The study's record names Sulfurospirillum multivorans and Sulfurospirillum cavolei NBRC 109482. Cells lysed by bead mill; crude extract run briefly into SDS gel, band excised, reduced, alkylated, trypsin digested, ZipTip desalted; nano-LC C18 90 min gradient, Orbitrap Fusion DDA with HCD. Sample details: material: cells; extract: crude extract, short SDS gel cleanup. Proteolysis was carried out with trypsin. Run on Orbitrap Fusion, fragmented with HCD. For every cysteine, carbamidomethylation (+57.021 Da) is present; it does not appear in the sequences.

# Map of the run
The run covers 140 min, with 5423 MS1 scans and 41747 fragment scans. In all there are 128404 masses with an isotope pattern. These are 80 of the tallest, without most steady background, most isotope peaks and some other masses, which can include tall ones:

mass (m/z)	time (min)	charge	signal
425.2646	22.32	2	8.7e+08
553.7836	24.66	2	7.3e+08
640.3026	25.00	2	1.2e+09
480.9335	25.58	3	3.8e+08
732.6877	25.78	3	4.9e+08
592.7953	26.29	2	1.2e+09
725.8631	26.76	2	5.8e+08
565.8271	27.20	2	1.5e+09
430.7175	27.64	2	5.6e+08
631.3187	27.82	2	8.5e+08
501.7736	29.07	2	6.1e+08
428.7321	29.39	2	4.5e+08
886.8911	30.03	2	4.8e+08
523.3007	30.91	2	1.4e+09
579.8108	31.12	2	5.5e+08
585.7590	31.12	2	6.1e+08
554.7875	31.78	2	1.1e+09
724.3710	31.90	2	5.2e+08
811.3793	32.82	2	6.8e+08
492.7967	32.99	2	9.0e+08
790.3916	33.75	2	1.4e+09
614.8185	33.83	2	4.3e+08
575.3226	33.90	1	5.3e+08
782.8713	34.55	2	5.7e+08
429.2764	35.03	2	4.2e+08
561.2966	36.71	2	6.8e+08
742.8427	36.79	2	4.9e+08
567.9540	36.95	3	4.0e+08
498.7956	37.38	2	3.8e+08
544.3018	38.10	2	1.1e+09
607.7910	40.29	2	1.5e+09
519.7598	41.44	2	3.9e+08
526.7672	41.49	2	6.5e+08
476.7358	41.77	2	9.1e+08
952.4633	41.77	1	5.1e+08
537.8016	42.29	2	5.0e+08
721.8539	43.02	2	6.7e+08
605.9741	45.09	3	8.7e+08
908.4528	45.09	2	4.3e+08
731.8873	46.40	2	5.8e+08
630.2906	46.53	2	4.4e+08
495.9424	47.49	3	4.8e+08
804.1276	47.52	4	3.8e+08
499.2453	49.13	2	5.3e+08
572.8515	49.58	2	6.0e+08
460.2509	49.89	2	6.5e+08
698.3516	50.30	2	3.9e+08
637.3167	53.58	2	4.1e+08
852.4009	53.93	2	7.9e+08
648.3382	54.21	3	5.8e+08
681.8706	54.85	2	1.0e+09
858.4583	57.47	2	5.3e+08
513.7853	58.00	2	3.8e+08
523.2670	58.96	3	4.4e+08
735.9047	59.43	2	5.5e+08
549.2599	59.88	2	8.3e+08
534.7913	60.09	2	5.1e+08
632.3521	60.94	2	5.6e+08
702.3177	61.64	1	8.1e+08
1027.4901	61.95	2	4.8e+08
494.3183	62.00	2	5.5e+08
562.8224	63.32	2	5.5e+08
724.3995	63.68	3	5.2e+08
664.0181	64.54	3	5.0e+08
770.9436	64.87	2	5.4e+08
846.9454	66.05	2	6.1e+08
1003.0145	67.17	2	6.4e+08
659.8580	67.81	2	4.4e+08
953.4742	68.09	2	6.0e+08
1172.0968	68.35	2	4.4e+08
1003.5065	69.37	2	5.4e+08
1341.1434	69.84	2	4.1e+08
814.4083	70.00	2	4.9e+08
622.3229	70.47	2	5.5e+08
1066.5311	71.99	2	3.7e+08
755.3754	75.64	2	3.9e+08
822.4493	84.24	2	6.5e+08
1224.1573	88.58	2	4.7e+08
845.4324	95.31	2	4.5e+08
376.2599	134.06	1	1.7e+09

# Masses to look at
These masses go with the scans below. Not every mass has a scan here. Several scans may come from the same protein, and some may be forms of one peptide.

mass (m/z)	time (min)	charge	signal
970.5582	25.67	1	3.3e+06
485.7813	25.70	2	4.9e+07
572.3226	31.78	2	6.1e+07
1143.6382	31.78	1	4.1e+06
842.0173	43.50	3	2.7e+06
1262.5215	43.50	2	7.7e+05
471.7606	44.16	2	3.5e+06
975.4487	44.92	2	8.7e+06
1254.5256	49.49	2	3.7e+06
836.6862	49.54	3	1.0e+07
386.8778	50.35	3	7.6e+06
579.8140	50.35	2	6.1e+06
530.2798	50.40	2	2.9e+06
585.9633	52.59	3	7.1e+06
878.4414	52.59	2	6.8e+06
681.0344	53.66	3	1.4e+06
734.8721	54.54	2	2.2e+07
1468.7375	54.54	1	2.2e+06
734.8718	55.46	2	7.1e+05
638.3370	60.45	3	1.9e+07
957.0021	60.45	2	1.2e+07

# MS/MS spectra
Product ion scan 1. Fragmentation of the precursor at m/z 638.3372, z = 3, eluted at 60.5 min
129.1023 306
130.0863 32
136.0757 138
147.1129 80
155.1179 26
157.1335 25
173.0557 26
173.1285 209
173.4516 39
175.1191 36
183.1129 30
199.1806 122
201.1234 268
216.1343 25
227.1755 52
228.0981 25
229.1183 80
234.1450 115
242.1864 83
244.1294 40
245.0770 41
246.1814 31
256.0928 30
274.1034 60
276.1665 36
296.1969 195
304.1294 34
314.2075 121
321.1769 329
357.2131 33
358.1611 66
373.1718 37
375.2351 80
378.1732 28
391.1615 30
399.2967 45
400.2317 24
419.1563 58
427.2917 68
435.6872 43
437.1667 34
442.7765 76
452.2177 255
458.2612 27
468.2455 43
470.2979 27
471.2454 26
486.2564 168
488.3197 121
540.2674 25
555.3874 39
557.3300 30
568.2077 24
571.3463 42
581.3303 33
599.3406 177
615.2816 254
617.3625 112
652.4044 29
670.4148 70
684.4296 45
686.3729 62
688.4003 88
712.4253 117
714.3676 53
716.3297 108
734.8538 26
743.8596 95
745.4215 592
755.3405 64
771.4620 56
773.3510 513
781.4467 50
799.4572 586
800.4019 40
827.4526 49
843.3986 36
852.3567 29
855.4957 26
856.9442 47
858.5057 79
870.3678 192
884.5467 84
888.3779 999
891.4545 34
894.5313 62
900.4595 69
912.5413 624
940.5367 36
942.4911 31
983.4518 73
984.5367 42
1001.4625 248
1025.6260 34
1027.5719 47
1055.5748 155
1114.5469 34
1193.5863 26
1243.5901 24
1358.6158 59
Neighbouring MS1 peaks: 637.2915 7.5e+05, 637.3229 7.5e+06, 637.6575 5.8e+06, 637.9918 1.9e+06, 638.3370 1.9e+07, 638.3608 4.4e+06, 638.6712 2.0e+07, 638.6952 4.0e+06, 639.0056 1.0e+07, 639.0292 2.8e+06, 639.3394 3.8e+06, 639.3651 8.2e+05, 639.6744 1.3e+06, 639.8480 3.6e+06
Assigned peaks: 147.11 -> y1 +K, 234.15 -> y2 +S, 321.18 -> y3 +S, 452.22 -> y4 +M, 615.28 -> y5 +Y, 716.33 -> y6 +T, 773.35 -> y7 +G, 888.38 -> y8 +D, 1001.46 -> y9 +I, 1114.55 -> y10 +I, 1243.59 -> y11 +E, 1358.62 -> y12 +D, 743.86 -> y13++ +K, 800.40 -> y14++ +L, 856.94 -> y15++ +L, 900.46 -> y16++ +S, 201.12 -> b2 +LS, 314.21 -> b3 +L, 427.29 -> b4 +L, 555.39 -> b5 +K, 670.41 -> b6 +D, 799.46 -> b7 +E, 400.23 -> b7++, 912.54 -> b8 +I, 1025.63 -> b9 +I, 599.34 -> b11++ +DG, 129.10 -> y1-H2O, 130.09 -> y1-NH3, 216.13 -> y2-H2O, 755.34 -> y7-H2O, 378.17 -> y7-H2O++, 870.37 -> y8-H2O, 435.69 -> y8-H2O++, 983.45 -> y9-H2O, 734.85 -> y13-H2O++, 891.45 -> y16-H2O++, 183.11 -> b2-H2O, 296.20 -> b3-H2O, 652.40 -> b6-H2O, 781.45 -> b7-H2O, 894.53 -> b8-H2O, 173.13 -> a2, 399.30 -> a4, 771.46 -> a7, 884.55 -> a8, 173.06 -> int DG, 199.18 -> int LL-CO, 227.18 -> int LL, 229.12 -> int ID, 244.13 -> int KD, 245.08 -> int DE, 256.09 -> int DGT-H2O, 274.10 -> int DGT, 357.21 -> int LKD, 358.16 -> int DEI, 373.17 -> int KDE, 437.17 -> int DGTY, 470.30 -> int LLKD, 471.25 -> int DEII, 486.26 -> int LKDE, 136.08 -> immonium Y
Ranked matches:
- LSLLKDEIIDGTYMSSK (secure)
Source protein: Isocitrate dehydrogenase [NADP] (icd, A0AA86ANI6)
Apparently also in the isolation window: IKLNLTGDEAIGAEIVTR/3 at m/z 638.36, with 175.12 -> y1, 242.19 -> b2, 276.17 -> y2, 375.24 -> y3, 488.32 -> y4, 617.36 -> y5, 688.40 -> y6, 745.42 -> y7, 855.50 -> b8, 858.51 -> y8, 984.54 -> b9, 1055.57 -> b10

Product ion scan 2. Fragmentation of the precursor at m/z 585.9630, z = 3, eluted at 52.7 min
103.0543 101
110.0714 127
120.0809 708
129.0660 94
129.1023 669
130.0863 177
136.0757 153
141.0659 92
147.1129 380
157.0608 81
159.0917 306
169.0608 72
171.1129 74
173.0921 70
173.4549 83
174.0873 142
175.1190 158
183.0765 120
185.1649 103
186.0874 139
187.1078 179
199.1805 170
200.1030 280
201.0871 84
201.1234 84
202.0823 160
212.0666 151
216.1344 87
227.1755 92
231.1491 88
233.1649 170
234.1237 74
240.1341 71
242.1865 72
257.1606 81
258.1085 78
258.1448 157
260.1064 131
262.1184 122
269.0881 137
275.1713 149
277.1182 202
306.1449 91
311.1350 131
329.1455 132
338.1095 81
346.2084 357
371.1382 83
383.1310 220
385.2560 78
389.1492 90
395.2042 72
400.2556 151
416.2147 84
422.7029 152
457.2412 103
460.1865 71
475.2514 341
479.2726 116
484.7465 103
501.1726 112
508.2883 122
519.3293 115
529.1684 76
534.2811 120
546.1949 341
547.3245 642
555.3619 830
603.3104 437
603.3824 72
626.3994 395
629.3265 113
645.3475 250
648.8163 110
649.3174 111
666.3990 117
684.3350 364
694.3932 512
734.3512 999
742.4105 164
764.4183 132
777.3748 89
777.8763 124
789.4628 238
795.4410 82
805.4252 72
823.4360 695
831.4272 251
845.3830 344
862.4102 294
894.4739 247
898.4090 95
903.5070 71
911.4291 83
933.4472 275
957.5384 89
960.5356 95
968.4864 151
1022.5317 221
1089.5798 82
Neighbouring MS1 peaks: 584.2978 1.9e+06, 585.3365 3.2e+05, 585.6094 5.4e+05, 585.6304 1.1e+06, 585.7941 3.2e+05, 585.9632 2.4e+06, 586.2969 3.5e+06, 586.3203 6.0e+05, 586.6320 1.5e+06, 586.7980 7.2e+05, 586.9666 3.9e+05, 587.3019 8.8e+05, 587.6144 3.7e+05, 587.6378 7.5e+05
Assigned peaks: 147.11 -> y1 +K, 275.17 -> y2 +Q, 346.21 -> y3 +A, 475.25 -> y4 +E, 603.31 -> y5 +Q, 734.35 -> y6 +M, 862.41 -> y7 +Q, 933.45 -> y8 +A, 242.19 -> b2 +KL, 400.26 -> b4 +SA, 547.32 -> b5 +F, 694.39 -> b6 +F, 823.44 -> b7 +E, 894.47 -> b8 +A, 1022.53 -> b9 +Q, 129.10 -> y1-H2O, 130.09 -> y1-NH3, 257.16 -> y2-H2O, 258.14 -> y2-NH3, 457.24 -> y4-H2O, 845.38 -> y7-NH3, 422.70 -> y7-H2O++, 805.43 -> b7-H2O, 519.33 -> a5, 666.40 -> a6, 795.44 -> a7, 306.14 -> int SAF, 311.14 -> int EAQ-H2O, 329.15 -> int EAQ, 371.14 -> int MQE-H2O, 389.15 -> int MQE, 460.19 -> int EAQM, 120.08 -> immonium F
Ranked matches:
- KLSAFFEAQMQEAQK (secure)
Source protein: Isocitrate dehydrogenase [NADP] (icd, A0AA86ANI6)

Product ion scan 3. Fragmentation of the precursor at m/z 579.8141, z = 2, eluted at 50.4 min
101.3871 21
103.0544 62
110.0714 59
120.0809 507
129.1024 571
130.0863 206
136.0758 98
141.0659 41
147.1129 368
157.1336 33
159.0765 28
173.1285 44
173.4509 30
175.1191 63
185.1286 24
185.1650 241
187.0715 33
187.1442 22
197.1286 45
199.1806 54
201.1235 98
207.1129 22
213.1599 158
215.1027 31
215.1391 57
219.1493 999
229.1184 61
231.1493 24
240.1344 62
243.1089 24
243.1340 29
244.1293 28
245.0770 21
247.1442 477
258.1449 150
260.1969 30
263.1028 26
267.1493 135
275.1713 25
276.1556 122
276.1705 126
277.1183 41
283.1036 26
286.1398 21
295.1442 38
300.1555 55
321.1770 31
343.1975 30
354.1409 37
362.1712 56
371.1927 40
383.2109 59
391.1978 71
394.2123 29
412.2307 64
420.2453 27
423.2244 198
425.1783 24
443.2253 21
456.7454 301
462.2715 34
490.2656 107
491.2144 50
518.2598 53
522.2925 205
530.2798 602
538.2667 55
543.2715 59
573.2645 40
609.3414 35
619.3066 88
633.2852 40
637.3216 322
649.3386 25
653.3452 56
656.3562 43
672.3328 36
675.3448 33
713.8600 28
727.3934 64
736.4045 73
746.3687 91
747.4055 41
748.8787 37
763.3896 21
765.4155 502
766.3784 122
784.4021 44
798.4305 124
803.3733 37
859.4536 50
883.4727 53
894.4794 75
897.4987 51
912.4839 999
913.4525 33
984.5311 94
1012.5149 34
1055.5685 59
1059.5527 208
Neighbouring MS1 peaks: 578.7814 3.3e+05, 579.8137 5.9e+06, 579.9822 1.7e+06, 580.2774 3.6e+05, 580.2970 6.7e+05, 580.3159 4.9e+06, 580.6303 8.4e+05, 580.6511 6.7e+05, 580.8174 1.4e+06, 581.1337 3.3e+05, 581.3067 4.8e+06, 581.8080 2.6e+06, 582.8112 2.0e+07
Assigned peaks: 147.11 -> y1 +K, 276.16 -> y2 +E, 423.22 -> y3 +F, 522.29 -> y4 +V, 637.32 -> y5 +D, 765.42 -> y6 +K, 383.21 -> y6++, 912.48 -> y7 +F, 456.75 -> y7++, 1059.55 -> y8 +F, 530.28 -> y8++, 247.14 -> b2 +VF, 394.21 -> b3 +F, 736.40 -> b6 +KDV, 883.47 -> b7 +F, 1012.51 -> b8 +E, 129.10 -> y1-H2O, 130.09 -> y1-NH3, 258.14 -> y2-H2O, 619.31 -> y5-H2O, 747.41 -> y6-H2O, 894.48 -> y7-H2O, 219.15 -> a2, 215.10 -> int DV, 244.13 -> int KD, 267.15 -> int FF-CO, 276.17 -> int FK, 277.12 -> int FE, 295.14 -> int FF, 343.20 -> int KDV, 362.17 -> int DVF, 391.20 -> int FKD, 490.27 -> int FKDV, 491.21 -> int DVFE, 538.27 -> int FFKD, 120.08 -> immonium F
Ranked matches:
- VFFKDVFEK (secure)
Source protein: Isocitrate dehydrogenase [NADP] (icd, A0AA86ANI6)
Apparently also in the isolation window: LVVEGGGAASVAAIMHQK/3 at m/z 579.98, with 213.16 -> b2, 275.17 -> y2, 412.23 -> y3, 543.27 -> y4, 656.36 -> y5, 727.39 -> y6, 798.43 -> y7, 897.50 -> y8, 984.53 -> y9, 1055.57 -> y10

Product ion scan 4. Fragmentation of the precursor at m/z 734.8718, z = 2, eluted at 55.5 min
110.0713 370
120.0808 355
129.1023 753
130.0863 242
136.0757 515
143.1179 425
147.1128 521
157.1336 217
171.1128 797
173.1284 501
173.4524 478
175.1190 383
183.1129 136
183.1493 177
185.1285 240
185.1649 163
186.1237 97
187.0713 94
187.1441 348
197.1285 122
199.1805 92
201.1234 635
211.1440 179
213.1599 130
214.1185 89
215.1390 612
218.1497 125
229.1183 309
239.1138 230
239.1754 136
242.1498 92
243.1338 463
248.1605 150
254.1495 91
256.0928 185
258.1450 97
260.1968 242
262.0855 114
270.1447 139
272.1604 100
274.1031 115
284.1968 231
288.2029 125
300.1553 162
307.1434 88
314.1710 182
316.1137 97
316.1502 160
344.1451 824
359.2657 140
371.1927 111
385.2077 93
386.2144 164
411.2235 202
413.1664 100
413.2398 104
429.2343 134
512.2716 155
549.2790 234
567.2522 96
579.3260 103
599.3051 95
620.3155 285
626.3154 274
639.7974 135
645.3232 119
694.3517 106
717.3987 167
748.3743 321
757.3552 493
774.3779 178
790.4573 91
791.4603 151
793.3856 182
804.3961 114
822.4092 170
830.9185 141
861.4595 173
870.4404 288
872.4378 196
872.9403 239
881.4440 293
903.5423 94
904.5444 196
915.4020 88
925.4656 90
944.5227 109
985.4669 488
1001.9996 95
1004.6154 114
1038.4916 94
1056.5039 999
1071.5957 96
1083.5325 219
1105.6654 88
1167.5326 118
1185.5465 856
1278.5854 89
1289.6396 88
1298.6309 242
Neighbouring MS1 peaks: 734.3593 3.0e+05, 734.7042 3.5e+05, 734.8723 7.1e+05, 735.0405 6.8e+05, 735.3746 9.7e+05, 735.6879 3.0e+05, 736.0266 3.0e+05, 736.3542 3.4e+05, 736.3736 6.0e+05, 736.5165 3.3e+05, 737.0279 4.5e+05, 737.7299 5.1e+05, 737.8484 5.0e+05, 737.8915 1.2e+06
Assigned peaks: 147.11 -> y1 +K, 248.16 -> y2 +T, 411.22 -> y3 +Y, 512.27 -> y4 +T, 626.32 -> y5 +N, 757.36 -> y6 +M, 870.44 -> y7 +I, 985.47 -> y8 +D, 1056.50 -> y9 +A, 1185.55 -> y10 +E, 1298.63 -> y11 +I, 171.11 -> b2 +VA, 284.20 -> b3 +I, 413.24 -> b4 +E, 599.31 -> b6 +AD, 129.10 -> y1-H2O, 130.09 -> y1-NH3, 1038.49 -> y9-H2O, 1167.53 -> y10-H2O, 143.12 -> a2, 300.16 -> int ADI, 314.17 -> int AIE, 316.11 -> int EAD, 385.21 -> int AIEA, 136.08 -> immonium Y
Ranked matches:
- VAIEADIMNTYTK (secure)
Source protein: Isocitrate dehydrogenase [NADP] (icd, A0AA86ANI6)

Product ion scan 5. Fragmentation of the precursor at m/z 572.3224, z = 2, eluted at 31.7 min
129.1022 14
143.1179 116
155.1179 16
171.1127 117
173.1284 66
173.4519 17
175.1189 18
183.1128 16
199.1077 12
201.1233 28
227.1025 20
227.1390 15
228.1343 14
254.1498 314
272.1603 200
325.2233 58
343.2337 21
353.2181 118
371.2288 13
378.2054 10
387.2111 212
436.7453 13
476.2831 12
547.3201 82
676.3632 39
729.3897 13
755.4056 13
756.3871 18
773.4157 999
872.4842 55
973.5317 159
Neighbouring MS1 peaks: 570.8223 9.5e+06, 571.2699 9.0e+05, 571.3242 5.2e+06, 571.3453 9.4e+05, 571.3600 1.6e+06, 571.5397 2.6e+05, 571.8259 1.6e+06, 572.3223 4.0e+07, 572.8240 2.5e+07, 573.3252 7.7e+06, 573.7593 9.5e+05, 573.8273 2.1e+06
Assigned peaks: 175.12 -> y1 +R, 476.28 -> y4 +TTV, 547.32 -> y5 +A, 676.36 -> y6 +E, 773.42 -> y7 +P, 387.21 -> y7++, 872.48 -> y8 +V, 436.75 -> y8++, 973.53 -> y9 +T, 171.11 -> b2 +AV, 272.16 -> b3 +T, 371.23 -> b4 +V, 755.41 -> y7-H2O, 756.39 -> y7-NH3, 378.21 -> y7-H2O++, 254.15 -> b3-H2O, 353.22 -> b4-H2O, 143.12 -> a2, 343.23 -> a4, 173.13 -> int VT-CO, 183.11 -> int VT-H2O, 199.11 -> int PE-CO, 201.12 -> int VT, 227.10 -> int PE
Ranked matches:
- AVTVPEATTVR (secure)
Source protein: Isocitrate dehydrogenase [NADP] (icd, A0AA86ANI6)

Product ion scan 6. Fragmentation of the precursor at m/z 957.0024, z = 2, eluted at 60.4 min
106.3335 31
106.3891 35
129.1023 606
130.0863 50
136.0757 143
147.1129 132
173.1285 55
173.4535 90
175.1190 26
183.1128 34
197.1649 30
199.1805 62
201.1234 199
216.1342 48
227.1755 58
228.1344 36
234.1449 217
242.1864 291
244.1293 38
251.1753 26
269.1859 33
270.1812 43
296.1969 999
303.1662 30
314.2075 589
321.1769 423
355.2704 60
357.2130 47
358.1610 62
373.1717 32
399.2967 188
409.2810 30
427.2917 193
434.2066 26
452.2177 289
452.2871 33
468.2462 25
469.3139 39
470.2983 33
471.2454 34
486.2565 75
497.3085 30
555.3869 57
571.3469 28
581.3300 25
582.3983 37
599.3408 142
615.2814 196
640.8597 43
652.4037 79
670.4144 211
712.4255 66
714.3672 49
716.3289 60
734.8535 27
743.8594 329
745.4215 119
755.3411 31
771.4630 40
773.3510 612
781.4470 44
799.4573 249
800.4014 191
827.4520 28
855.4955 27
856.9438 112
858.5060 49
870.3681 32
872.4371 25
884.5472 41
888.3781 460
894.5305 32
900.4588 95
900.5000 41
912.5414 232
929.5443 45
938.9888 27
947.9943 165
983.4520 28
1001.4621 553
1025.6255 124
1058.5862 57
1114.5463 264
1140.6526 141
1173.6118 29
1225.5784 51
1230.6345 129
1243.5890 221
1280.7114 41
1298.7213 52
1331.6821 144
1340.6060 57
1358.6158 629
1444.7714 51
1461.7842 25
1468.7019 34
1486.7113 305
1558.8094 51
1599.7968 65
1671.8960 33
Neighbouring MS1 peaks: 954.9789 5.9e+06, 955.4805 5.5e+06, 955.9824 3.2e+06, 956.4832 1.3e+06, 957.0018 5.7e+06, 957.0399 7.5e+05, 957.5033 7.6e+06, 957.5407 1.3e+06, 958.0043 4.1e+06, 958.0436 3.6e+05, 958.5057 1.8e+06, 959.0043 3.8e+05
The same neutral mass as scan 1, in a different charge state and at about the same time. The peaks in common include that scan's y9, y10, y11, y12, y13++, y14++, y15++ and y16++.
Assigned peaks: 147.11 -> y1 +K, 234.14 -> y2 +S, 321.18 -> y3 +S, 452.22 -> y4 +M, 615.28 -> y5 +Y, 716.33 -> y6 +T, 773.35 -> y7 +G, 888.38 -> y8 +D, 1001.46 -> y9 +I, 1114.55 -> y10 +I, 1243.59 -> y11 +E, 1358.62 -> y12 +D, 1486.71 -> y13 +K, 743.86 -> y13++, 1599.80 -> y14 +L, 800.40 -> y14++, 856.94 -> y15++ +L, 900.46 -> y16++ +S, 201.12 -> b2 +LS, 314.21 -> b3 +L, 427.29 -> b4 +L, 555.39 -> b5 +K, 670.41 -> b6 +D, 799.46 -> b7 +E, 912.54 -> b8 +I, 1025.63 -> b9 +I, 1140.65 -> b10 +D, 599.34 -> b11++ +G, 1298.72 -> b12 +T, 1461.78 -> b13 +Y, 129.10 -> y1-H2O, 130.09 -> y1-NH3, 216.13 -> y2-H2O, 303.17 -> y3-H2O, 434.21 -> y4-H2O, 755.34 -> y7-H2O, 870.37 -> y8-H2O, 983.45 -> y9-H2O, 1225.58 -> y11-H2O, 1340.61 -> y12-H2O, 1468.70 -> y13-H2O, 734.85 -> y13-H2O++, 183.11 -> b2-H2O, 296.20 -> b3-H2O, 409.28 -> b4-H2O, 652.40 -> b6-H2O, 781.45 -> b7-H2O, 894.53 -> b8-H2O, 1280.71 -> b12-H2O, 640.86 -> b12-H2O++, 1444.77 -> b13-NH3, 173.13 -> a2, 399.30 -> a4, 771.46 -> a7, 884.55 -> a8, 947.99 -> parent-H2O++, 199.18 -> int LL-CO, 227.18 -> int LL, 244.13 -> int KD, 357.21 -> int LKD, 358.16 -> int DEI, 373.17 -> int KDE, 470.30 -> int LLKD, 471.25 -> int DEII, 486.26 -> int LKDE, 136.08 -> immonium Y
Ranked matches:
- LSLLKDEIIDGTYMSSK (secure)
Source protein: Isocitrate dehydrogenase [NADP] (icd, A0AA86ANI6)
Apparently also in the isolation window: IKLNLTGDEAIGAEIVTR/2 at m/z 957.04, with 175.12 -> y1, 242.19 -> b2, 355.27 -> b3, 469.31 -> b4, 582.40 -> b5, 745.42 -> y7, 855.50 -> b8, 858.51 -> y8, 929.54 -> y9, 1058.59 -> y10, 1173.61 -> y11, 1230.63 -> y12, 1331.68 -> y13, 1558.81 -> y15, 1671.90 -> y16

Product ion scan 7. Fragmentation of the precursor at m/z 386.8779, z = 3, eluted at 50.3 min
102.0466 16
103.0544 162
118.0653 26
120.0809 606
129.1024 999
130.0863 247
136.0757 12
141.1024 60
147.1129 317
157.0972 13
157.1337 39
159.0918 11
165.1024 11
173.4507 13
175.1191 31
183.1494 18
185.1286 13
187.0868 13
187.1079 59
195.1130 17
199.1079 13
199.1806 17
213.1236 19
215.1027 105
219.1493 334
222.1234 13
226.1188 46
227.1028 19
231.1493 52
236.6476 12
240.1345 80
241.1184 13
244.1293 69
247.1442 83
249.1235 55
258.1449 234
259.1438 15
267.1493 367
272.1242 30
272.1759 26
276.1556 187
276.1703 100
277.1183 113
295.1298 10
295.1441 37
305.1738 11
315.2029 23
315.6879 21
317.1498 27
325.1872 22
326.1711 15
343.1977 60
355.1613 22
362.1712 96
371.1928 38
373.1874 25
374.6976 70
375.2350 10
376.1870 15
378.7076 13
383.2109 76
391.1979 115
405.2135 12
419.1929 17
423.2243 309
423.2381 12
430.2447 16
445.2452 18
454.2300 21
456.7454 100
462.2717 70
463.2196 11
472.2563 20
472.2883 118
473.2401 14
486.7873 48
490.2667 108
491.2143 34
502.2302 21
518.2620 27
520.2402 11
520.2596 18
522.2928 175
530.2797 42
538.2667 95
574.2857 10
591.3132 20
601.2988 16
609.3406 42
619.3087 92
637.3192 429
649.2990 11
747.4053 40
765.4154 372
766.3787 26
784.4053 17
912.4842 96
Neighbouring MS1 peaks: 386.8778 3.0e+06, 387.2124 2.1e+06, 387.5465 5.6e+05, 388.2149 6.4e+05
The same neutral mass as scan 3, at another charge and at about the same time. Shared peaks include scan 3's y3, y4, y5, y6, y6++, y7, y7++ and y8++.
Assigned peaks: 147.11 -> y1 +K, 276.16 -> y2 +E, 423.22 -> y3 +F, 522.29 -> y4 +V, 637.32 -> y5 +D, 765.42 -> y6 +K, 383.21 -> y6++, 912.48 -> y7 +F, 456.75 -> y7++, 530.28 -> y8++ +F, 247.14 -> b2 +VF, 129.10 -> y1-H2O, 130.09 -> y1-NH3, 258.14 -> y2-H2O, 405.21 -> y3-H2O, 619.31 -> y5-H2O, 747.41 -> y6-H2O, 374.70 -> y6-NH3++, 219.15 -> a2, 187.11 -> int DV-CO, 215.10 -> int DV, 244.13 -> int KD, 249.12 -> int FE-CO, 267.15 -> int FF-CO, 276.17 -> int FK, 277.12 -> int FE, 295.14 -> int FF, 343.20 -> int KDV, 362.17 -> int DVF, 376.19 -> int VFE, 391.20 -> int FKD, 423.24 -> int FFK, 490.27 -> int FKDV, 491.21 -> int DVFE, 538.27 -> int FFKD, 120.08 -> immonium F
Ranked matches:
- VFFKDVFEK (secure)
Source protein: Isocitrate dehydrogenase [NADP] (icd, A0AA86ANI6)

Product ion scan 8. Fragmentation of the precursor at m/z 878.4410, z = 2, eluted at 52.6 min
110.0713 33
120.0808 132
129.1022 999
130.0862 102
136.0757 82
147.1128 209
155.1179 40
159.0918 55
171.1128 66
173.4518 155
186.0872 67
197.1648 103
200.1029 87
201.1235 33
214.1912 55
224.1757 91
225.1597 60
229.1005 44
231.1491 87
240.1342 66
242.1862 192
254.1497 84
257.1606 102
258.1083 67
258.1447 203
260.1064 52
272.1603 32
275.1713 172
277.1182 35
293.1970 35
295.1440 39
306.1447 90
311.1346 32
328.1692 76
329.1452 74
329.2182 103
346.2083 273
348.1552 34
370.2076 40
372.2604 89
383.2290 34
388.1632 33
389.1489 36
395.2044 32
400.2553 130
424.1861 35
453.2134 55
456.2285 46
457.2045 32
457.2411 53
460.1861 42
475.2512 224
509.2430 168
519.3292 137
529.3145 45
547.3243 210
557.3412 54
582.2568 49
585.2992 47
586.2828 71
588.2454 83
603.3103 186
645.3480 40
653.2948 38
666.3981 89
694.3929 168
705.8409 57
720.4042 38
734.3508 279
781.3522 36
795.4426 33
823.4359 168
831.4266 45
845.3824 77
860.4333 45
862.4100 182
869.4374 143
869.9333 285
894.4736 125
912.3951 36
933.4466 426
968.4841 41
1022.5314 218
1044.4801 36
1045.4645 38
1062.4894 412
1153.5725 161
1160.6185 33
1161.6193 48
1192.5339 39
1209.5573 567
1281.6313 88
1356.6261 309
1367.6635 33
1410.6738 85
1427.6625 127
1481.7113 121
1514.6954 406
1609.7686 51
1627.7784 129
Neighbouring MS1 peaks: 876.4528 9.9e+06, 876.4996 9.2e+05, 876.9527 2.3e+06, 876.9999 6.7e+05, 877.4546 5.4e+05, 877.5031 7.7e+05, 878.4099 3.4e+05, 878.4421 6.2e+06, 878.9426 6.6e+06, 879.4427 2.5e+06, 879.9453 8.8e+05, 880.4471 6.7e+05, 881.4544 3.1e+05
The same neutral mass as scan 2, at another charge and at about the same time. The peaks in common include scan 2's y1, y2, y3, y4, y5, y6, y7 and y8.
Assigned peaks: 147.11 -> y1 +K, 275.17 -> y2 +Q, 346.21 -> y3 +A, 475.25 -> y4 +E, 603.31 -> y5 +Q, 734.35 -> y6 +M, 862.41 -> y7 +Q, 933.45 -> y8 +A, 1062.49 -> y9 +E, 1209.56 -> y10 +F, 1356.63 -> y11 +F, 1427.66 -> y12 +A, 1514.70 -> y13 +S, 1627.78 -> y14 +L, 242.19 -> b2 +KL, 329.22 -> b3 +S, 400.26 -> b4 +A, 547.32 -> b5 +F, 694.39 -> b6 +F, 823.44 -> b7 +E, 894.47 -> b8 +A, 1022.53 -> b9 +Q, 1153.57 -> b10 +M, 1281.63 -> b11 +Q, 1410.67 -> b12 +E, 705.84 -> b12++, 1481.71 -> b13 +A, 1609.77 -> b14 +Q, 129.10 -> y1-H2O, 130.09 -> y1-NH3, 257.16 -> y2-H2O, 258.14 -> y2-NH3, 457.24 -> y4-H2O, 585.30 -> y5-H2O, 586.28 -> y5-NH3, 845.38 -> y7-NH3, 1044.48 -> y9-H2O, 1045.46 -> y9-NH3, 1192.53 -> y10-NH3, 224.18 -> b2-H2O, 225.16 -> b2-NH3, 383.23 -> b4-NH3, 529.31 -> b5-H2O, 214.19 -> a2, 372.26 -> a4, 519.33 -> a5, 666.40 -> a6, 795.44 -> a7, 869.44 -> parent-H2O++, 869.93 -> parent-NH3++, 200.10 -> int AQ, 201.12 -> int LS, 254.15 -> int LSA-H2O, 258.11 -> int QE, 260.11 -> int QM, 272.16 -> int LSA, 277.12 -> int FE, 295.14 -> int FF, 306.14 -> int SAF, 311.13 -> int EAQ-H2O, 329.15 -> int EAQ, 348.16 -> int FEA, 388.16 -> int QMQ, 389.15 -> int MQE, 424.19 -> int FFE, 453.21 -> int SAFF, 457.20 -> int QEAQ, 460.19 -> int EAQM, 120.08 -> immonium F
Ranked matches:
- KLSAFFEAQMQEAQK (secure)
Source protein: Isocitrate dehydrogenase [NADP] (icd, A0AA86ANI6)

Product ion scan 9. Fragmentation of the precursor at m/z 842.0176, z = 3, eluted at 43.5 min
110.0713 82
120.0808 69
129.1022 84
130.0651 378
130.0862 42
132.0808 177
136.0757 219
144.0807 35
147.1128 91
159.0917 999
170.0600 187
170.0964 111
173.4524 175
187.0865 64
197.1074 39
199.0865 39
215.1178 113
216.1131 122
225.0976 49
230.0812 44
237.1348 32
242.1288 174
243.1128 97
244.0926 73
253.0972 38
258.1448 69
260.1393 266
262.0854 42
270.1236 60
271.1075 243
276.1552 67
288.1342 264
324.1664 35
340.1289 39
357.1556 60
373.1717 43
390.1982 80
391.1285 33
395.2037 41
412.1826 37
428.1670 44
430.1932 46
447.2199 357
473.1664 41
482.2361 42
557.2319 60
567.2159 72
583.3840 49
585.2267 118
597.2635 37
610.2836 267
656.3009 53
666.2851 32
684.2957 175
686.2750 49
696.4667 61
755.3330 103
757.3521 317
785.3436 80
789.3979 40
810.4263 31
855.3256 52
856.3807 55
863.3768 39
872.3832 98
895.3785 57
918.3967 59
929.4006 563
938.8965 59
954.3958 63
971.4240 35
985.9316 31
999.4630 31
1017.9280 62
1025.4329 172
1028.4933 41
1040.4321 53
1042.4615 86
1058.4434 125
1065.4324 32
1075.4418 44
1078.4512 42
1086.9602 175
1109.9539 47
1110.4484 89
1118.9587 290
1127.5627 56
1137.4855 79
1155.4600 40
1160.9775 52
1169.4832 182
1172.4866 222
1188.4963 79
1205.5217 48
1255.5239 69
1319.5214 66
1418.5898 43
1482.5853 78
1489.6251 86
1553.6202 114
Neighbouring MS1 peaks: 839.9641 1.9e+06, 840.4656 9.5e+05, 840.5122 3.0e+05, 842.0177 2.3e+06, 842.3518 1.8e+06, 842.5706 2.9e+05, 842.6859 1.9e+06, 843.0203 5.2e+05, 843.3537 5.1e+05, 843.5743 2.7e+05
Assigned peaks: 147.11 -> y1 +K, 276.16 -> y2 +E, 390.20 -> y3 +N, 447.22 -> y4 +G, 610.28 -> y5 +Y, 757.35 -> y6 +F, 872.38 -> y7 +D, 929.40 -> y8 +G, 1058.44 -> y9 +E, 1172.49 -> y10 +N, 1319.52 -> y11 +M[+15.9949], 1482.59 -> y12 +Y, 1553.62 -> y13 +A, 895.38 -> y15++ +HV, 938.90 -> y16++ +S, 1017.93 -> y18++ +SA, 1075.44 -> y19++ +D, 1118.96 -> y20++ +S, 1169.48 -> y21++ +T, 288.13 -> b2 +WT, 971.42 -> b9, 1042.46 -> b10 +A, 1205.52 -> b11 +Y, 129.10 -> y1-H2O, 130.09 -> y1-NH3, 258.14 -> y2-H2O, 373.17 -> y3-NH3, 430.19 -> y4-NH3, 1040.43 -> y9-H2O, 1155.46 -> y10-NH3, 1255.52 -> y11-CH4SO, 1418.59 -> y12-CH4SO, 1489.63 -> y13-CH4SO, 863.38 -> y15-CH4SO++, 985.93 -> y18-CH4SO++, 1086.96 -> y20-CH4SO++, 1109.95 -> y20-H2O++, 1110.45 -> y20-NH3++, 1137.49 -> y21-CH4SO++, 1160.98 -> y21-NH3++, 270.12 -> b2-H2O, 357.16 -> b3-H2O, 260.14 -> a2, 225.10 -> int SH, 237.13 -> int HV, 244.09 -> int NE, 262.09 -> int M[+15.9949]N, 324.17 -> int SHV, 391.13 -> int M[+15.9949]NE, 395.20 -> int ASHV, 110.07 -> immonium H, 120.08 -> immonium F, 136.08 -> immonium Y, 159.09 -> immonium W
Ranked matches:
- WTSDSASHVAYM[+15.9949]NEGDFYGNEK (secure)
Source protein: Isocitrate dehydrogenase [NADP] (icd, A0AA86ANI6)

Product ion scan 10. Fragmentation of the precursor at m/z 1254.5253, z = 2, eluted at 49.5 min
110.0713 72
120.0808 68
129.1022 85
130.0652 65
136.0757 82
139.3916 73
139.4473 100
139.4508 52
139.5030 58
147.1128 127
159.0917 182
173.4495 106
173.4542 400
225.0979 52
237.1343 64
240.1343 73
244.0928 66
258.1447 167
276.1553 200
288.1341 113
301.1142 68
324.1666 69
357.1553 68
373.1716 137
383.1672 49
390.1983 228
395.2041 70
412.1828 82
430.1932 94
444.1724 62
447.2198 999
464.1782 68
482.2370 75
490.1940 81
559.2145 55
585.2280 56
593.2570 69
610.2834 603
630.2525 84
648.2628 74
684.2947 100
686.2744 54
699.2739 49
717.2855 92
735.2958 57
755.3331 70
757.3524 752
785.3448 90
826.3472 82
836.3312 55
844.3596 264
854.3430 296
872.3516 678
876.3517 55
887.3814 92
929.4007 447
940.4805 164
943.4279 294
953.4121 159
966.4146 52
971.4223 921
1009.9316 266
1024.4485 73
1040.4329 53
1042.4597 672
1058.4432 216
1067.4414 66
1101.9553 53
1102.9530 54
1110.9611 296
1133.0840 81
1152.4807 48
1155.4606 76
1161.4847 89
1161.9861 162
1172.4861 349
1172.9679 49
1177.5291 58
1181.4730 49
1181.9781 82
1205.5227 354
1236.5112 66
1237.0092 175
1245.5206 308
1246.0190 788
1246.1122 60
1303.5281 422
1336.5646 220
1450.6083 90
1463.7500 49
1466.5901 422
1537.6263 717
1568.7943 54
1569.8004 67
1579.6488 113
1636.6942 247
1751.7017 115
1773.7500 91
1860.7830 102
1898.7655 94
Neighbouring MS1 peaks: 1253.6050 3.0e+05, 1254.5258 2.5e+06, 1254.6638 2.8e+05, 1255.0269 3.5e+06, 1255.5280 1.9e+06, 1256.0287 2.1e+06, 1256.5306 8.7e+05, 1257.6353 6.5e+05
Compared with scan 9, this peptide measures about 15.99 Da lighter. Recurring here: scan 9's y2, y3, y4, y5, y6, y8, y9 and y10. Shifted by that mass, divided by the ion's charge: scan 9's y11 to 1303.53, y12 to 1466.59, y13 to 1537.63, y15++ to 887.38, y18++ to 1009.93.
Assigned peaks: 147.11 -> y1 +K, 276.16 -> y2 +E, 390.20 -> y3 +N, 447.22 -> y4 +G, 610.28 -> y5 +Y, 757.35 -> y6 +F, 929.40 -> y8 +GD, 1058.44 -> y9 +E, 1172.49 -> y10 +N, 1303.53 -> y11 +M, 1466.59 -> y12 +Y, 1537.63 -> y13 +A, 1773.75 -> y15 +HV, 887.38 -> y15++, 1860.78 -> y16 +S, 966.41 -> y17++ +A, 1009.93 -> y18++ +S, 1067.44 -> y19++ +D, 1110.96 -> y20++ +S, 1161.48 -> y21++ +T, 288.13 -> b2 +WT, 490.19 -> b4 +SD, 648.26 -> b6 +SA, 735.30 -> b7 +S, 872.35 -> b8 +H, 971.42 -> b9 +V, 1042.46 -> b10 +A, 1205.52 -> b11 +Y, 1336.56 -> b12 +M, 1450.61 -> b13 +N, 1579.65 -> b14 +E, 1751.70 -> b16 +GD, 876.35 -> b16++, 1898.77 -> b17 +F, 1181.47 -> b21++, 129.10 -> y1-H2O, 258.14 -> y2-H2O, 373.17 -> y3-NH3, 430.19 -> y4-NH3, 593.26 -> y5-NH3, 1040.43 -> y9-H2O, 1155.46 -> y10-NH3, 1101.96 -> y20-H2O++, 1152.48 -> y21-H2O++, 357.16 -> b3-H2O, 559.21 -> b5-H2O, 630.25 -> b6-H2O, 717.29 -> b7-H2O, 854.34 -> b8-H2O, 953.41 -> b9-H2O, 1024.45 -> b10-H2O, 1172.97 -> b21-NH3++, 844.36 -> a8, 943.43 -> a9, 1177.53 -> a11, 1245.52 -> parent-H2O++, 1246.02 -> parent-NH3++, 225.10 -> int SH, 237.13 -> int HV, 244.09 -> int NE, 301.11 -> int NEG, 324.17 -> int SHV, 383.17 -> int SASH, 395.20 -> int ASHV, 464.18 -> int YGNE, 110.07 -> immonium H, 120.08 -> immonium F, 136.08 -> immonium Y, 159.09 -> immonium W, 1161.99 -> y21++ isotope, 1181.98 -> b21++ isotope
Ranked matches:
- WTSDSASHVAYMNEGDFYGNEK (secure)
Source protein: Isocitrate dehydrogenase [NADP] (icd, A0AA86ANI6)

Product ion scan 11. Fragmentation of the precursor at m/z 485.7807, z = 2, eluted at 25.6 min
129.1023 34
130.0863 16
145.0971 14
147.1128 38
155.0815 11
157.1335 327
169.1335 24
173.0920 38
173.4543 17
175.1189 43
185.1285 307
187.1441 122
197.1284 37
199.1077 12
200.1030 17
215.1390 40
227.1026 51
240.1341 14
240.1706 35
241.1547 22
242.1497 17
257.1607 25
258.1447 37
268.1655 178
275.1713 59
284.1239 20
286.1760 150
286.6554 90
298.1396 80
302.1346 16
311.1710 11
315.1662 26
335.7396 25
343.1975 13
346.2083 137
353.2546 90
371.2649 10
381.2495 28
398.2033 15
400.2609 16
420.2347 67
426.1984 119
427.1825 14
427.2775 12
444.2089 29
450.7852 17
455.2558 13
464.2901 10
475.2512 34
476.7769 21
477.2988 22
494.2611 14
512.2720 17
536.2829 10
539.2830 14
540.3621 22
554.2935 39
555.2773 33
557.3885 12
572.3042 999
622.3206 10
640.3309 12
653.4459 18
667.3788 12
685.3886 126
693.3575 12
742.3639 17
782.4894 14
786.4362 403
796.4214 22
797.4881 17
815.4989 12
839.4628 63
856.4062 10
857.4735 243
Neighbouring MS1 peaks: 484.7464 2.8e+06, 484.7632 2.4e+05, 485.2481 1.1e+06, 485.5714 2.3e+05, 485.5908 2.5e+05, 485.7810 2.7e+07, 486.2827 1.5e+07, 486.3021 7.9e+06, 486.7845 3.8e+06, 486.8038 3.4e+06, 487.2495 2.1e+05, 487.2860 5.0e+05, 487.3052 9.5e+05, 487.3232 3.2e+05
Assigned peaks: 147.11 -> y1 +K, 275.17 -> y2 +Q, 346.21 -> y3 +A, 475.25 -> y4 +E, 572.30 -> y5 +P, 286.66 -> y5++, 685.39 -> y6 +L, 343.20 -> y6++, 786.44 -> y7 +T, 857.47 -> y8 +A, 185.13 -> b2 +IA, 286.18 -> b3 +T, 129.10 -> y1-H2O, 130.09 -> y1-NH3, 257.16 -> y2-H2O, 258.14 -> y2-NH3, 554.29 -> y5-H2O, 555.28 -> y5-NH3, 667.38 -> y6-H2O, 839.46 -> y8-H2O, 420.23 -> y8-H2O++, 268.17 -> b3-H2O, 381.25 -> b4-H2O, 157.13 -> a2, 476.78 -> parent-H2O++, 145.10 -> int AT-CO, 155.08 -> int AT-H2O, 173.09 -> int AT, 187.14 -> int TL-CO, 197.13 -> int TL-H2O, 199.11 -> int PE-CO, 200.10 -> int AQ, 215.14 -> int TL, 227.10 -> int PE, 298.14 -> int PEA, 426.20 -> int PEAQ
Ranked matches:
- IATLPEAQK (secure)
Source protein: Isocitrate dehydrogenase [NADP] (icd, A0AA86ANI6)

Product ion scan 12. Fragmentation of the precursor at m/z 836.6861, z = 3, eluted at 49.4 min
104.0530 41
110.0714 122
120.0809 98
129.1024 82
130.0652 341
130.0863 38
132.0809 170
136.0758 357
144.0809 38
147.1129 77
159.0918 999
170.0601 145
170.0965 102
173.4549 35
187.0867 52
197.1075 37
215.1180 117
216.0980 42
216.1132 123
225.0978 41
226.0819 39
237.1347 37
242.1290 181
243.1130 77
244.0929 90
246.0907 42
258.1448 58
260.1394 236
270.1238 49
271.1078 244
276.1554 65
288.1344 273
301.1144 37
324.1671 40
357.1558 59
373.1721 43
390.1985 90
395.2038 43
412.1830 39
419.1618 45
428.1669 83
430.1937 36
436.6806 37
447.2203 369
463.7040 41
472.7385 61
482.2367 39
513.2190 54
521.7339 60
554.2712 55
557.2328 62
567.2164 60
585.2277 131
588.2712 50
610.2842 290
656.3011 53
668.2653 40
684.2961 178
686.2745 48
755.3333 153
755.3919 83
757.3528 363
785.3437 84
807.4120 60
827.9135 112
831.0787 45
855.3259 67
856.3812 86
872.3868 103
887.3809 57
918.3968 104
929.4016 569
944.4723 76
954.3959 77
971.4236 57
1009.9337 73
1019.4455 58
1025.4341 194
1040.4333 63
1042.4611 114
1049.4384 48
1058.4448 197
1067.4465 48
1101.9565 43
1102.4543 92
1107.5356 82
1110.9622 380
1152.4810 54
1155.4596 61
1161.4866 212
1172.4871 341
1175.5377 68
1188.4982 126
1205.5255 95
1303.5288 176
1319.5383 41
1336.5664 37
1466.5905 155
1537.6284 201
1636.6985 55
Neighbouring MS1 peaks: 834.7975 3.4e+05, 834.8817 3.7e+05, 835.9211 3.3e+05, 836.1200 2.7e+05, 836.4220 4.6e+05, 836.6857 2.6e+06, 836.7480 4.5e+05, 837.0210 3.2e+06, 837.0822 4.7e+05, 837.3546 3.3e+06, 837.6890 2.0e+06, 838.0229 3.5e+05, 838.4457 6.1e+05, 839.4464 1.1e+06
The same neutral mass as scan 10, at another charge and at about the same time. Shared peaks include scan 10's y11, y12, y13, y15++, y18++, y19++, y20++ and y21++.
Assigned peaks: 147.11 -> y1 +K, 276.16 -> y2 +E, 390.20 -> y3 +N, 447.22 -> y4 +G, 610.28 -> y5 +Y, 757.35 -> y6 +F, 872.39 -> y7 +D, 929.40 -> y8 +G, 1058.44 -> y9 +E, 1172.49 -> y10 +N, 1303.53 -> y11 +M, 1466.59 -> y12 +Y, 1537.63 -> y13 +A, 887.38 -> y15++ +HV, 1009.93 -> y18++ +SAS, 1067.45 -> y19++ +D, 1110.96 -> y20++ +S, 1161.49 -> y21++ +T, 288.13 -> b2 +WT, 436.68 -> b8++, 971.42 -> b9 +V, 1042.46 -> b10 +A, 521.73 -> b10++, 1205.53 -> b11 +Y, 1336.57 -> b12 +M, 129.10 -> y1-H2O, 130.09 -> y1-NH3, 258.14 -> y2-H2O, 373.17 -> y3-NH3, 430.19 -> y4-NH3, 1040.43 -> y9-H2O, 1155.46 -> y10-NH3, 1101.96 -> y20-H2O++, 1102.45 -> y20-NH3++, 1152.48 -> y21-H2O++, 270.12 -> b2-H2O, 357.16 -> b3-H2O, 260.14 -> a2, 216.10 -> int NE-CO, 225.10 -> int SH, 226.08 -> int NE-H2O, 237.13 -> int HV, 244.09 -> int NE, 246.09 -> int MN, 301.11 -> int NEG, 324.17 -> int SHV, 395.20 -> int ASHV, 104.05 -> immonium M, 110.07 -> immonium H, 120.08 -> immonium F, 136.08 -> immonium Y, 159.09 -> immonium W
Ranked matches:
- WTSDSASHVAYMNEGDFYGNEK (secure)
Source protein: Isocitrate dehydrogenase [NADP] (icd, A0AA86ANI6)

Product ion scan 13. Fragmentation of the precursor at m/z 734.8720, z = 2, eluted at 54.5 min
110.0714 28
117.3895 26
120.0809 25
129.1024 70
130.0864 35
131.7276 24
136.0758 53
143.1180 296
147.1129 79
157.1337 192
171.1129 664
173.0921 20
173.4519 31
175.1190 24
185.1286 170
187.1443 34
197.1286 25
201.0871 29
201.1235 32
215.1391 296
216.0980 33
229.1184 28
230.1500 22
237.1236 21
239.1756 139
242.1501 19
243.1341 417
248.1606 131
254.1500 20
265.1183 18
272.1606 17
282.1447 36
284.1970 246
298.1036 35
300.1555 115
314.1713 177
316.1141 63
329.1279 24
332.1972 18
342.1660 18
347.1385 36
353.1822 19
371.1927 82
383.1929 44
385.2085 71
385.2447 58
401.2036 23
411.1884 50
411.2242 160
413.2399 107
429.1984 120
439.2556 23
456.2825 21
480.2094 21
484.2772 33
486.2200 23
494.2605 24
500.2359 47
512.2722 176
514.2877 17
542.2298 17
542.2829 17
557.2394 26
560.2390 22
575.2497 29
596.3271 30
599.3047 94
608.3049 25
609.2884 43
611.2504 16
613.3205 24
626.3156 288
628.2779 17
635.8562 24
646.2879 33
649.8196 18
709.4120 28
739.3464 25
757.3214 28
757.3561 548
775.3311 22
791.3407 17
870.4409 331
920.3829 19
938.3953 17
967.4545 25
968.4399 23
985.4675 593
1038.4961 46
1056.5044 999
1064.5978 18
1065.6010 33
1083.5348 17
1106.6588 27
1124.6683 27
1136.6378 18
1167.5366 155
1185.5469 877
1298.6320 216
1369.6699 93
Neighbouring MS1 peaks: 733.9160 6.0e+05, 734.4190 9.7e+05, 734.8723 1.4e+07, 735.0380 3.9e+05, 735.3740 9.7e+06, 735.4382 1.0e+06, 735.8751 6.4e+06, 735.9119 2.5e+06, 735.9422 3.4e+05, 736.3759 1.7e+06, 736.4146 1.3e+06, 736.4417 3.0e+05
The same precursor as scan 4. The peaks in common include that scan's y4, y5, y6, y7, y8, y9, y10 and y11.
Assigned peaks: 147.11 -> y1 +K, 248.16 -> y2 +T, 411.22 -> y3 +Y, 512.27 -> y4 +T, 626.32 -> y5 +N, 757.36 -> y6 +M, 870.44 -> y7 +I, 985.47 -> y8 +D, 1056.50 -> y9 +A, 1185.55 -> y10 +E, 1298.63 -> y11 +I, 649.82 -> y11++, 1369.67 -> y12 +A, 171.11 -> b2 +VA, 284.20 -> b3 +I, 413.24 -> b4 +E, 484.28 -> b5 +A, 599.30 -> b6 +D, 129.10 -> y1-H2O, 130.09 -> y1-NH3, 230.15 -> y2-H2O, 494.26 -> y4-H2O, 608.30 -> y5-H2O, 609.29 -> y5-NH3, 739.35 -> y6-H2O, 967.45 -> y8-H2O, 968.44 -> y8-NH3, 1038.50 -> y9-H2O, 1167.54 -> y10-H2O, 143.12 -> a2, 385.24 -> a4, 456.28 -> a5, 157.13 -> int AI-CO, 173.09 -> int EA-CO, 185.13 -> int AI, 201.09 -> int EA, 201.12 -> int DI-CO, 215.14 -> int IE-CO, 216.10 -> int NT, 229.12 -> int DI, 237.12 -> int TY-CO, 243.13 -> int IE, 265.12 -> int TY, 298.10 -> int EAD-H2O, 300.16 -> int ADI, 314.17 -> int AIE, 316.11 -> int EAD, 329.13 -> int MNT-H2O, 347.14 -> int MNT, 385.21 -> int AIEA, 429.20 -> int IEAD, 480.21 -> int NTYT, 136.08 -> immonium Y
Ranked matches:
- VAIEADIMNTYTK (secure)
Source protein: Isocitrate dehydrogenase [NADP] (icd, A0AA86ANI6)

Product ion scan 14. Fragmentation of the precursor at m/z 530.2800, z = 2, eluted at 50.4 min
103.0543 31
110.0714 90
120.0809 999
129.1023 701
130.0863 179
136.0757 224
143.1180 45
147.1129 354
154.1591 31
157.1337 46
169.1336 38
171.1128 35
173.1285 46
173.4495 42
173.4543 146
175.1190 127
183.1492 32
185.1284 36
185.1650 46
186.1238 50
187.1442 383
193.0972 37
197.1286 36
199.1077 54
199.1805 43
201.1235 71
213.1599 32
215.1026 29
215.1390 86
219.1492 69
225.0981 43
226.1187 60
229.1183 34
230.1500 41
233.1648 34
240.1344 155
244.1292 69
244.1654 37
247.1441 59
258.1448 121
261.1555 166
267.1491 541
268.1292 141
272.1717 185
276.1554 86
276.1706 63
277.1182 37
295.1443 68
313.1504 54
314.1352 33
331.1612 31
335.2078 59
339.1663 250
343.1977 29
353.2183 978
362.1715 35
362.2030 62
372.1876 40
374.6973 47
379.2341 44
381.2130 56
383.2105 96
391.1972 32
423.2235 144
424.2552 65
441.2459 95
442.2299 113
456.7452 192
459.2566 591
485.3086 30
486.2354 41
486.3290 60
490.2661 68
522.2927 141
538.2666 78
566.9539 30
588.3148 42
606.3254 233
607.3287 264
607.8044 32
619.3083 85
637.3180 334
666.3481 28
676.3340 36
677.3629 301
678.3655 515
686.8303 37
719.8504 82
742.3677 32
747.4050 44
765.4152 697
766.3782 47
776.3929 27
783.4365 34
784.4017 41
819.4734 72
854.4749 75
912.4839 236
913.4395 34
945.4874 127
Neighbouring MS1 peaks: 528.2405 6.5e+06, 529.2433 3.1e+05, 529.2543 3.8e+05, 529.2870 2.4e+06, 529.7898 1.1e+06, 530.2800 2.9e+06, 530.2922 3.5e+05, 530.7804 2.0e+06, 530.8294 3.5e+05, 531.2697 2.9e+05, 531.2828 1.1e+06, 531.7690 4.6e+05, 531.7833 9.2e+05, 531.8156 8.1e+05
Against scan 7, the neutral mass is about 99.07 Da lighter. Recurring here: scan 7's y2, y3, y4, y5, y6, y6++, y7 and y7++.
Assigned peaks: 147.11 -> y1 +K, 276.16 -> y2 +E, 423.22 -> y3 +F, 522.29 -> y4 +V, 637.32 -> y5 +D, 765.42 -> y6 +K, 383.21 -> y6++, 912.48 -> y7 +F, 456.75 -> y7++, 295.14 -> b2 +FF, 538.27 -> b4 +KD, 784.40 -> b6 +VF, 913.44 -> b7 +E, 129.10 -> y1-H2O, 130.09 -> y1-NH3, 258.14 -> y2-H2O, 619.31 -> y5-H2O, 747.41 -> y6-H2O, 374.70 -> y6-NH3++, 267.15 -> a2, 343.20 -> int KDV, 362.17 -> int DVF, 391.20 -> int FKD, 490.27 -> int FKDV, 120.08 -> immonium F
Ranked matches:
- FFKDVFEK (secure)
Source protein: Isocitrate dehydrogenase [NADP] (icd, A0AA86ANI6)

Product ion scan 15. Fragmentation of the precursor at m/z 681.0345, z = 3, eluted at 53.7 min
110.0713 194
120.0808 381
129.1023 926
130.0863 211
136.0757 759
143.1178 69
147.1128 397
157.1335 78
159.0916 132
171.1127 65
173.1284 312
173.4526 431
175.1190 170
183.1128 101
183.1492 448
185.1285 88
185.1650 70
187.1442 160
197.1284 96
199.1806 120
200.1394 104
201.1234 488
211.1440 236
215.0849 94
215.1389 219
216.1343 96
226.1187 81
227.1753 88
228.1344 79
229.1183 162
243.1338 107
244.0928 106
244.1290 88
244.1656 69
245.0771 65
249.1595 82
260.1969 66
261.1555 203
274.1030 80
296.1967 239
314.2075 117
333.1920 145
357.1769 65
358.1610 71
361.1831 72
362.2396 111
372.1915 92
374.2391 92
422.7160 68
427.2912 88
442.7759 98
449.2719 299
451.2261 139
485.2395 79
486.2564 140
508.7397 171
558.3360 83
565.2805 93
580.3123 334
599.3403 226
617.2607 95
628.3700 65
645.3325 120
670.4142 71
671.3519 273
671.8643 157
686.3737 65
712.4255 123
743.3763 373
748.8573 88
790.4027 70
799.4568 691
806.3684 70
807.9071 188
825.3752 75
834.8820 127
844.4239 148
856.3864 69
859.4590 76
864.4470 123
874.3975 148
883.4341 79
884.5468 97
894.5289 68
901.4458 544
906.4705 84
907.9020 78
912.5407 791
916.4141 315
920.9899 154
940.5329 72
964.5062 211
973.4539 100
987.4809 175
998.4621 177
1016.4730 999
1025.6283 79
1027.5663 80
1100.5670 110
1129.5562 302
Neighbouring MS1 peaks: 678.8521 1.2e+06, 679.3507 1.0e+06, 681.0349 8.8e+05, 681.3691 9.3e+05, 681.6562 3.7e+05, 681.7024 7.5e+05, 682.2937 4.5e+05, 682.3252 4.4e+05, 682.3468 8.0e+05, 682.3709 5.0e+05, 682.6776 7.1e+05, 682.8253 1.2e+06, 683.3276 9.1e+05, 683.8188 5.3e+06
Relative to scan 6, this peptide measures about 128.09 Da heavier. Shared peaks include scan 6's b3, b4, b6, b7, b8, b9, b11++ and y1. Shifted by that mass: scan 6's y2 to 362.24 (y3 here), y3 to 449.27 (y4 here), y4 to 580.31 (y5 here), y5 to 743.38 (y6 here), y6 to 844.42 (y7 here).
Assigned peaks: 147.11 -> y1 +K, 362.24 -> y3 +SK, 449.27 -> y4 +S, 580.31 -> y5 +M, 743.38 -> y6 +Y, 372.19 -> y6++, 844.42 -> y7 +T, 422.72 -> y7++, 901.45 -> y8 +G, 451.23 -> y8++, 1016.47 -> y9 +D, 508.74 -> y9++, 1129.56 -> y10 +I, 565.28 -> y10++, 807.91 -> y14++, 864.45 -> y15++ +L, 920.99 -> y16++ +L, 964.51 -> y17++ +S, 201.12 -> b2 +LS, 314.21 -> b3 +L, 427.29 -> b4 +L, 670.41 -> b6 +KD, 799.46 -> b7 +E, 912.54 -> b8 +I, 1025.63 -> b9 +I, 599.34 -> b11++ +DG, 129.10 -> y1-H2O, 130.09 -> y1-NH3, 216.13 -> y4-H2O++, 883.43 -> y8-H2O, 998.46 -> y9-H2O, 183.11 -> b2-H2O, 296.20 -> b3-H2O, 894.53 -> b8-H2O, 173.13 -> a2, 884.55 -> a8, 199.18 -> int LL-CO, 215.14 -> int EI-CO, 227.18 -> int LL, 229.12 -> int ID, 243.13 -> int EI, 244.13 -> int KD, 245.08 -> int DE, 274.10 -> int DGT, 358.16 -> int DEI, 486.26 -> int LKDE, 136.08 -> immonium Y
Ranked matches:
- LSLLKDEIIDGTYMSSKK (secure)
Source protein: Isocitrate dehydrogenase [NADP] (icd, A0AA86ANI6)

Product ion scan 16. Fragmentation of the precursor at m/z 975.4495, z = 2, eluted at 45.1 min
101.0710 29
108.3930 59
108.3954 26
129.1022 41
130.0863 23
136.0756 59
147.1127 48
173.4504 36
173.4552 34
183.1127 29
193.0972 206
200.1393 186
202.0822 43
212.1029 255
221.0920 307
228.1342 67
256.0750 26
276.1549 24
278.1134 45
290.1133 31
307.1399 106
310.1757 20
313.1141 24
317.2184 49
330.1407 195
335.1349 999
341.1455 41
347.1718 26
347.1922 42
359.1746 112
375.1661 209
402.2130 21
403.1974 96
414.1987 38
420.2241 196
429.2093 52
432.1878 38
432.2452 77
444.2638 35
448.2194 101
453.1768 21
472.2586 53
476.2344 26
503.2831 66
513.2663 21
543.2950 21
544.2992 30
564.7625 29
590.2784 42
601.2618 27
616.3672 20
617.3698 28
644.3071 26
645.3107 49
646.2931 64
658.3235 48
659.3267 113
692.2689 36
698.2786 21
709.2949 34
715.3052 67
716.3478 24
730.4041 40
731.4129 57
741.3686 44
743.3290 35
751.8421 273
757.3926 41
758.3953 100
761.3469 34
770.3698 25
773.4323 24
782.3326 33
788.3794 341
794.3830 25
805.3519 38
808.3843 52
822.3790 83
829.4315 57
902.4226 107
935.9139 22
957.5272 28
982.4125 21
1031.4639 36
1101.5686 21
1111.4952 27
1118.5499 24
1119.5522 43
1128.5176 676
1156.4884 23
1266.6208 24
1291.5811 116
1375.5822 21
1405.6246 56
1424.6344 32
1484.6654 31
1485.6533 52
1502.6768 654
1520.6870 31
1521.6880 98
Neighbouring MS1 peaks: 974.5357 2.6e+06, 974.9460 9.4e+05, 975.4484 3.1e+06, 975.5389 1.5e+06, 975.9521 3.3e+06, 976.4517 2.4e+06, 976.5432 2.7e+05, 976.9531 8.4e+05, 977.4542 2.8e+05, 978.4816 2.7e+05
Assigned peaks: 147.11 -> y1 +K, 276.15 -> y2 +E, 347.19 -> y3 +A, 476.23 -> y4 +E, 590.28 -> y5 +N, 788.38 -> y7 +PT, 902.42 -> y8 +N, 1031.46 -> y9 +E, 1128.52 -> y10 +P, 564.76 -> y10++, 1291.58 -> y11 +Y, 646.29 -> y11++, 1405.62 -> y12 +N, 1502.68 -> y13 +P, 751.84 -> y13++, 808.38 -> y14++ +I, 221.09 -> b2 +GY, 335.13 -> b3 +N, 448.22 -> b4 +I, 822.38 -> b7 +PNY, 129.10 -> y1-H2O, 130.09 -> y1-NH3, 770.37 -> y7-H2O, 1111.50 -> y10-NH3, 1484.67 -> y13-H2O, 1485.65 -> y13-NH3, 743.33 -> y13-NH3++, 805.35 -> b7-NH3, 193.10 -> a2, 307.14 -> a3, 420.22 -> a4, 794.38 -> a7, 200.14 -> int NI-CO, 212.10 -> int PN, 228.13 -> int NI, 278.11 -> int YN, 341.15 -> int PEN, 375.17 -> int PNY, 601.26 -> int PNYPE, 715.31 -> int PNYPEN, 136.08 -> immonium Y
Ranked matches:
- GYNIPNYPENPTNEAEK (secure)
Source protein: Isocitrate dehydrogenase [NADP] (icd, A0AA86ANI6)

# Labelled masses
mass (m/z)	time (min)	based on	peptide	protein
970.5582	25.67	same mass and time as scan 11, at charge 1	IATLPEAQK	icd
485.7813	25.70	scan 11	IATLPEAQK	icd
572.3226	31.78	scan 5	AVTVPEATTVR	icd
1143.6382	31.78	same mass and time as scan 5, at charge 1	AVTVPEATTVR	icd
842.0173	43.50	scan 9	WTSDSASHVAYM[+15.9949]NEGDFYGNEK	icd
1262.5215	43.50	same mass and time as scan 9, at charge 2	WTSDSASHVAYM[+15.9949]NEGDFYGNEK	icd
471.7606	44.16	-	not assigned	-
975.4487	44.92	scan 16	GYNIPNYPENPTNEAEK	icd
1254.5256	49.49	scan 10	WTSDSASHVAYMNEGDFYGNEK	icd
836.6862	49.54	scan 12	WTSDSASHVAYMNEGDFYGNEK	icd
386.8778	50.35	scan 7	VFFKDVFEK	icd
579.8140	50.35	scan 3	VFFKDVFEK	icd
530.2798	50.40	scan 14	FFKDVFEK	icd
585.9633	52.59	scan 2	KLSAFFEAQMQEAQK	icd
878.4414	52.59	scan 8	KLSAFFEAQMQEAQK	icd
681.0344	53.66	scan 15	LSLLKDEIIDGTYMSSKK	icd
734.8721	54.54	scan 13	VAIEADIMNTYTK	icd
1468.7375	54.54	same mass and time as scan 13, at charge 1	VAIEADIMNTYTK	icd
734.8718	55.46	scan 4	VAIEADIMNTYTK	icd
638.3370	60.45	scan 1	LSLLKDEIIDGTYMSSK	icd
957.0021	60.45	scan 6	LSLLKDEIIDGTYMSSK	icd

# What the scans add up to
- Scans 1, 2, 3, 4, 5, 6, 7, 8, 9, 10, 11, 12, 13, 14, 15 and 16: 10 peptides of Isocitrate dehydrogenase [NADP] (icd, A0AA86ANI6). These scans cover residues 106-122, 167-199, 216-247, 275-283 and 306-327 of its 745 residues.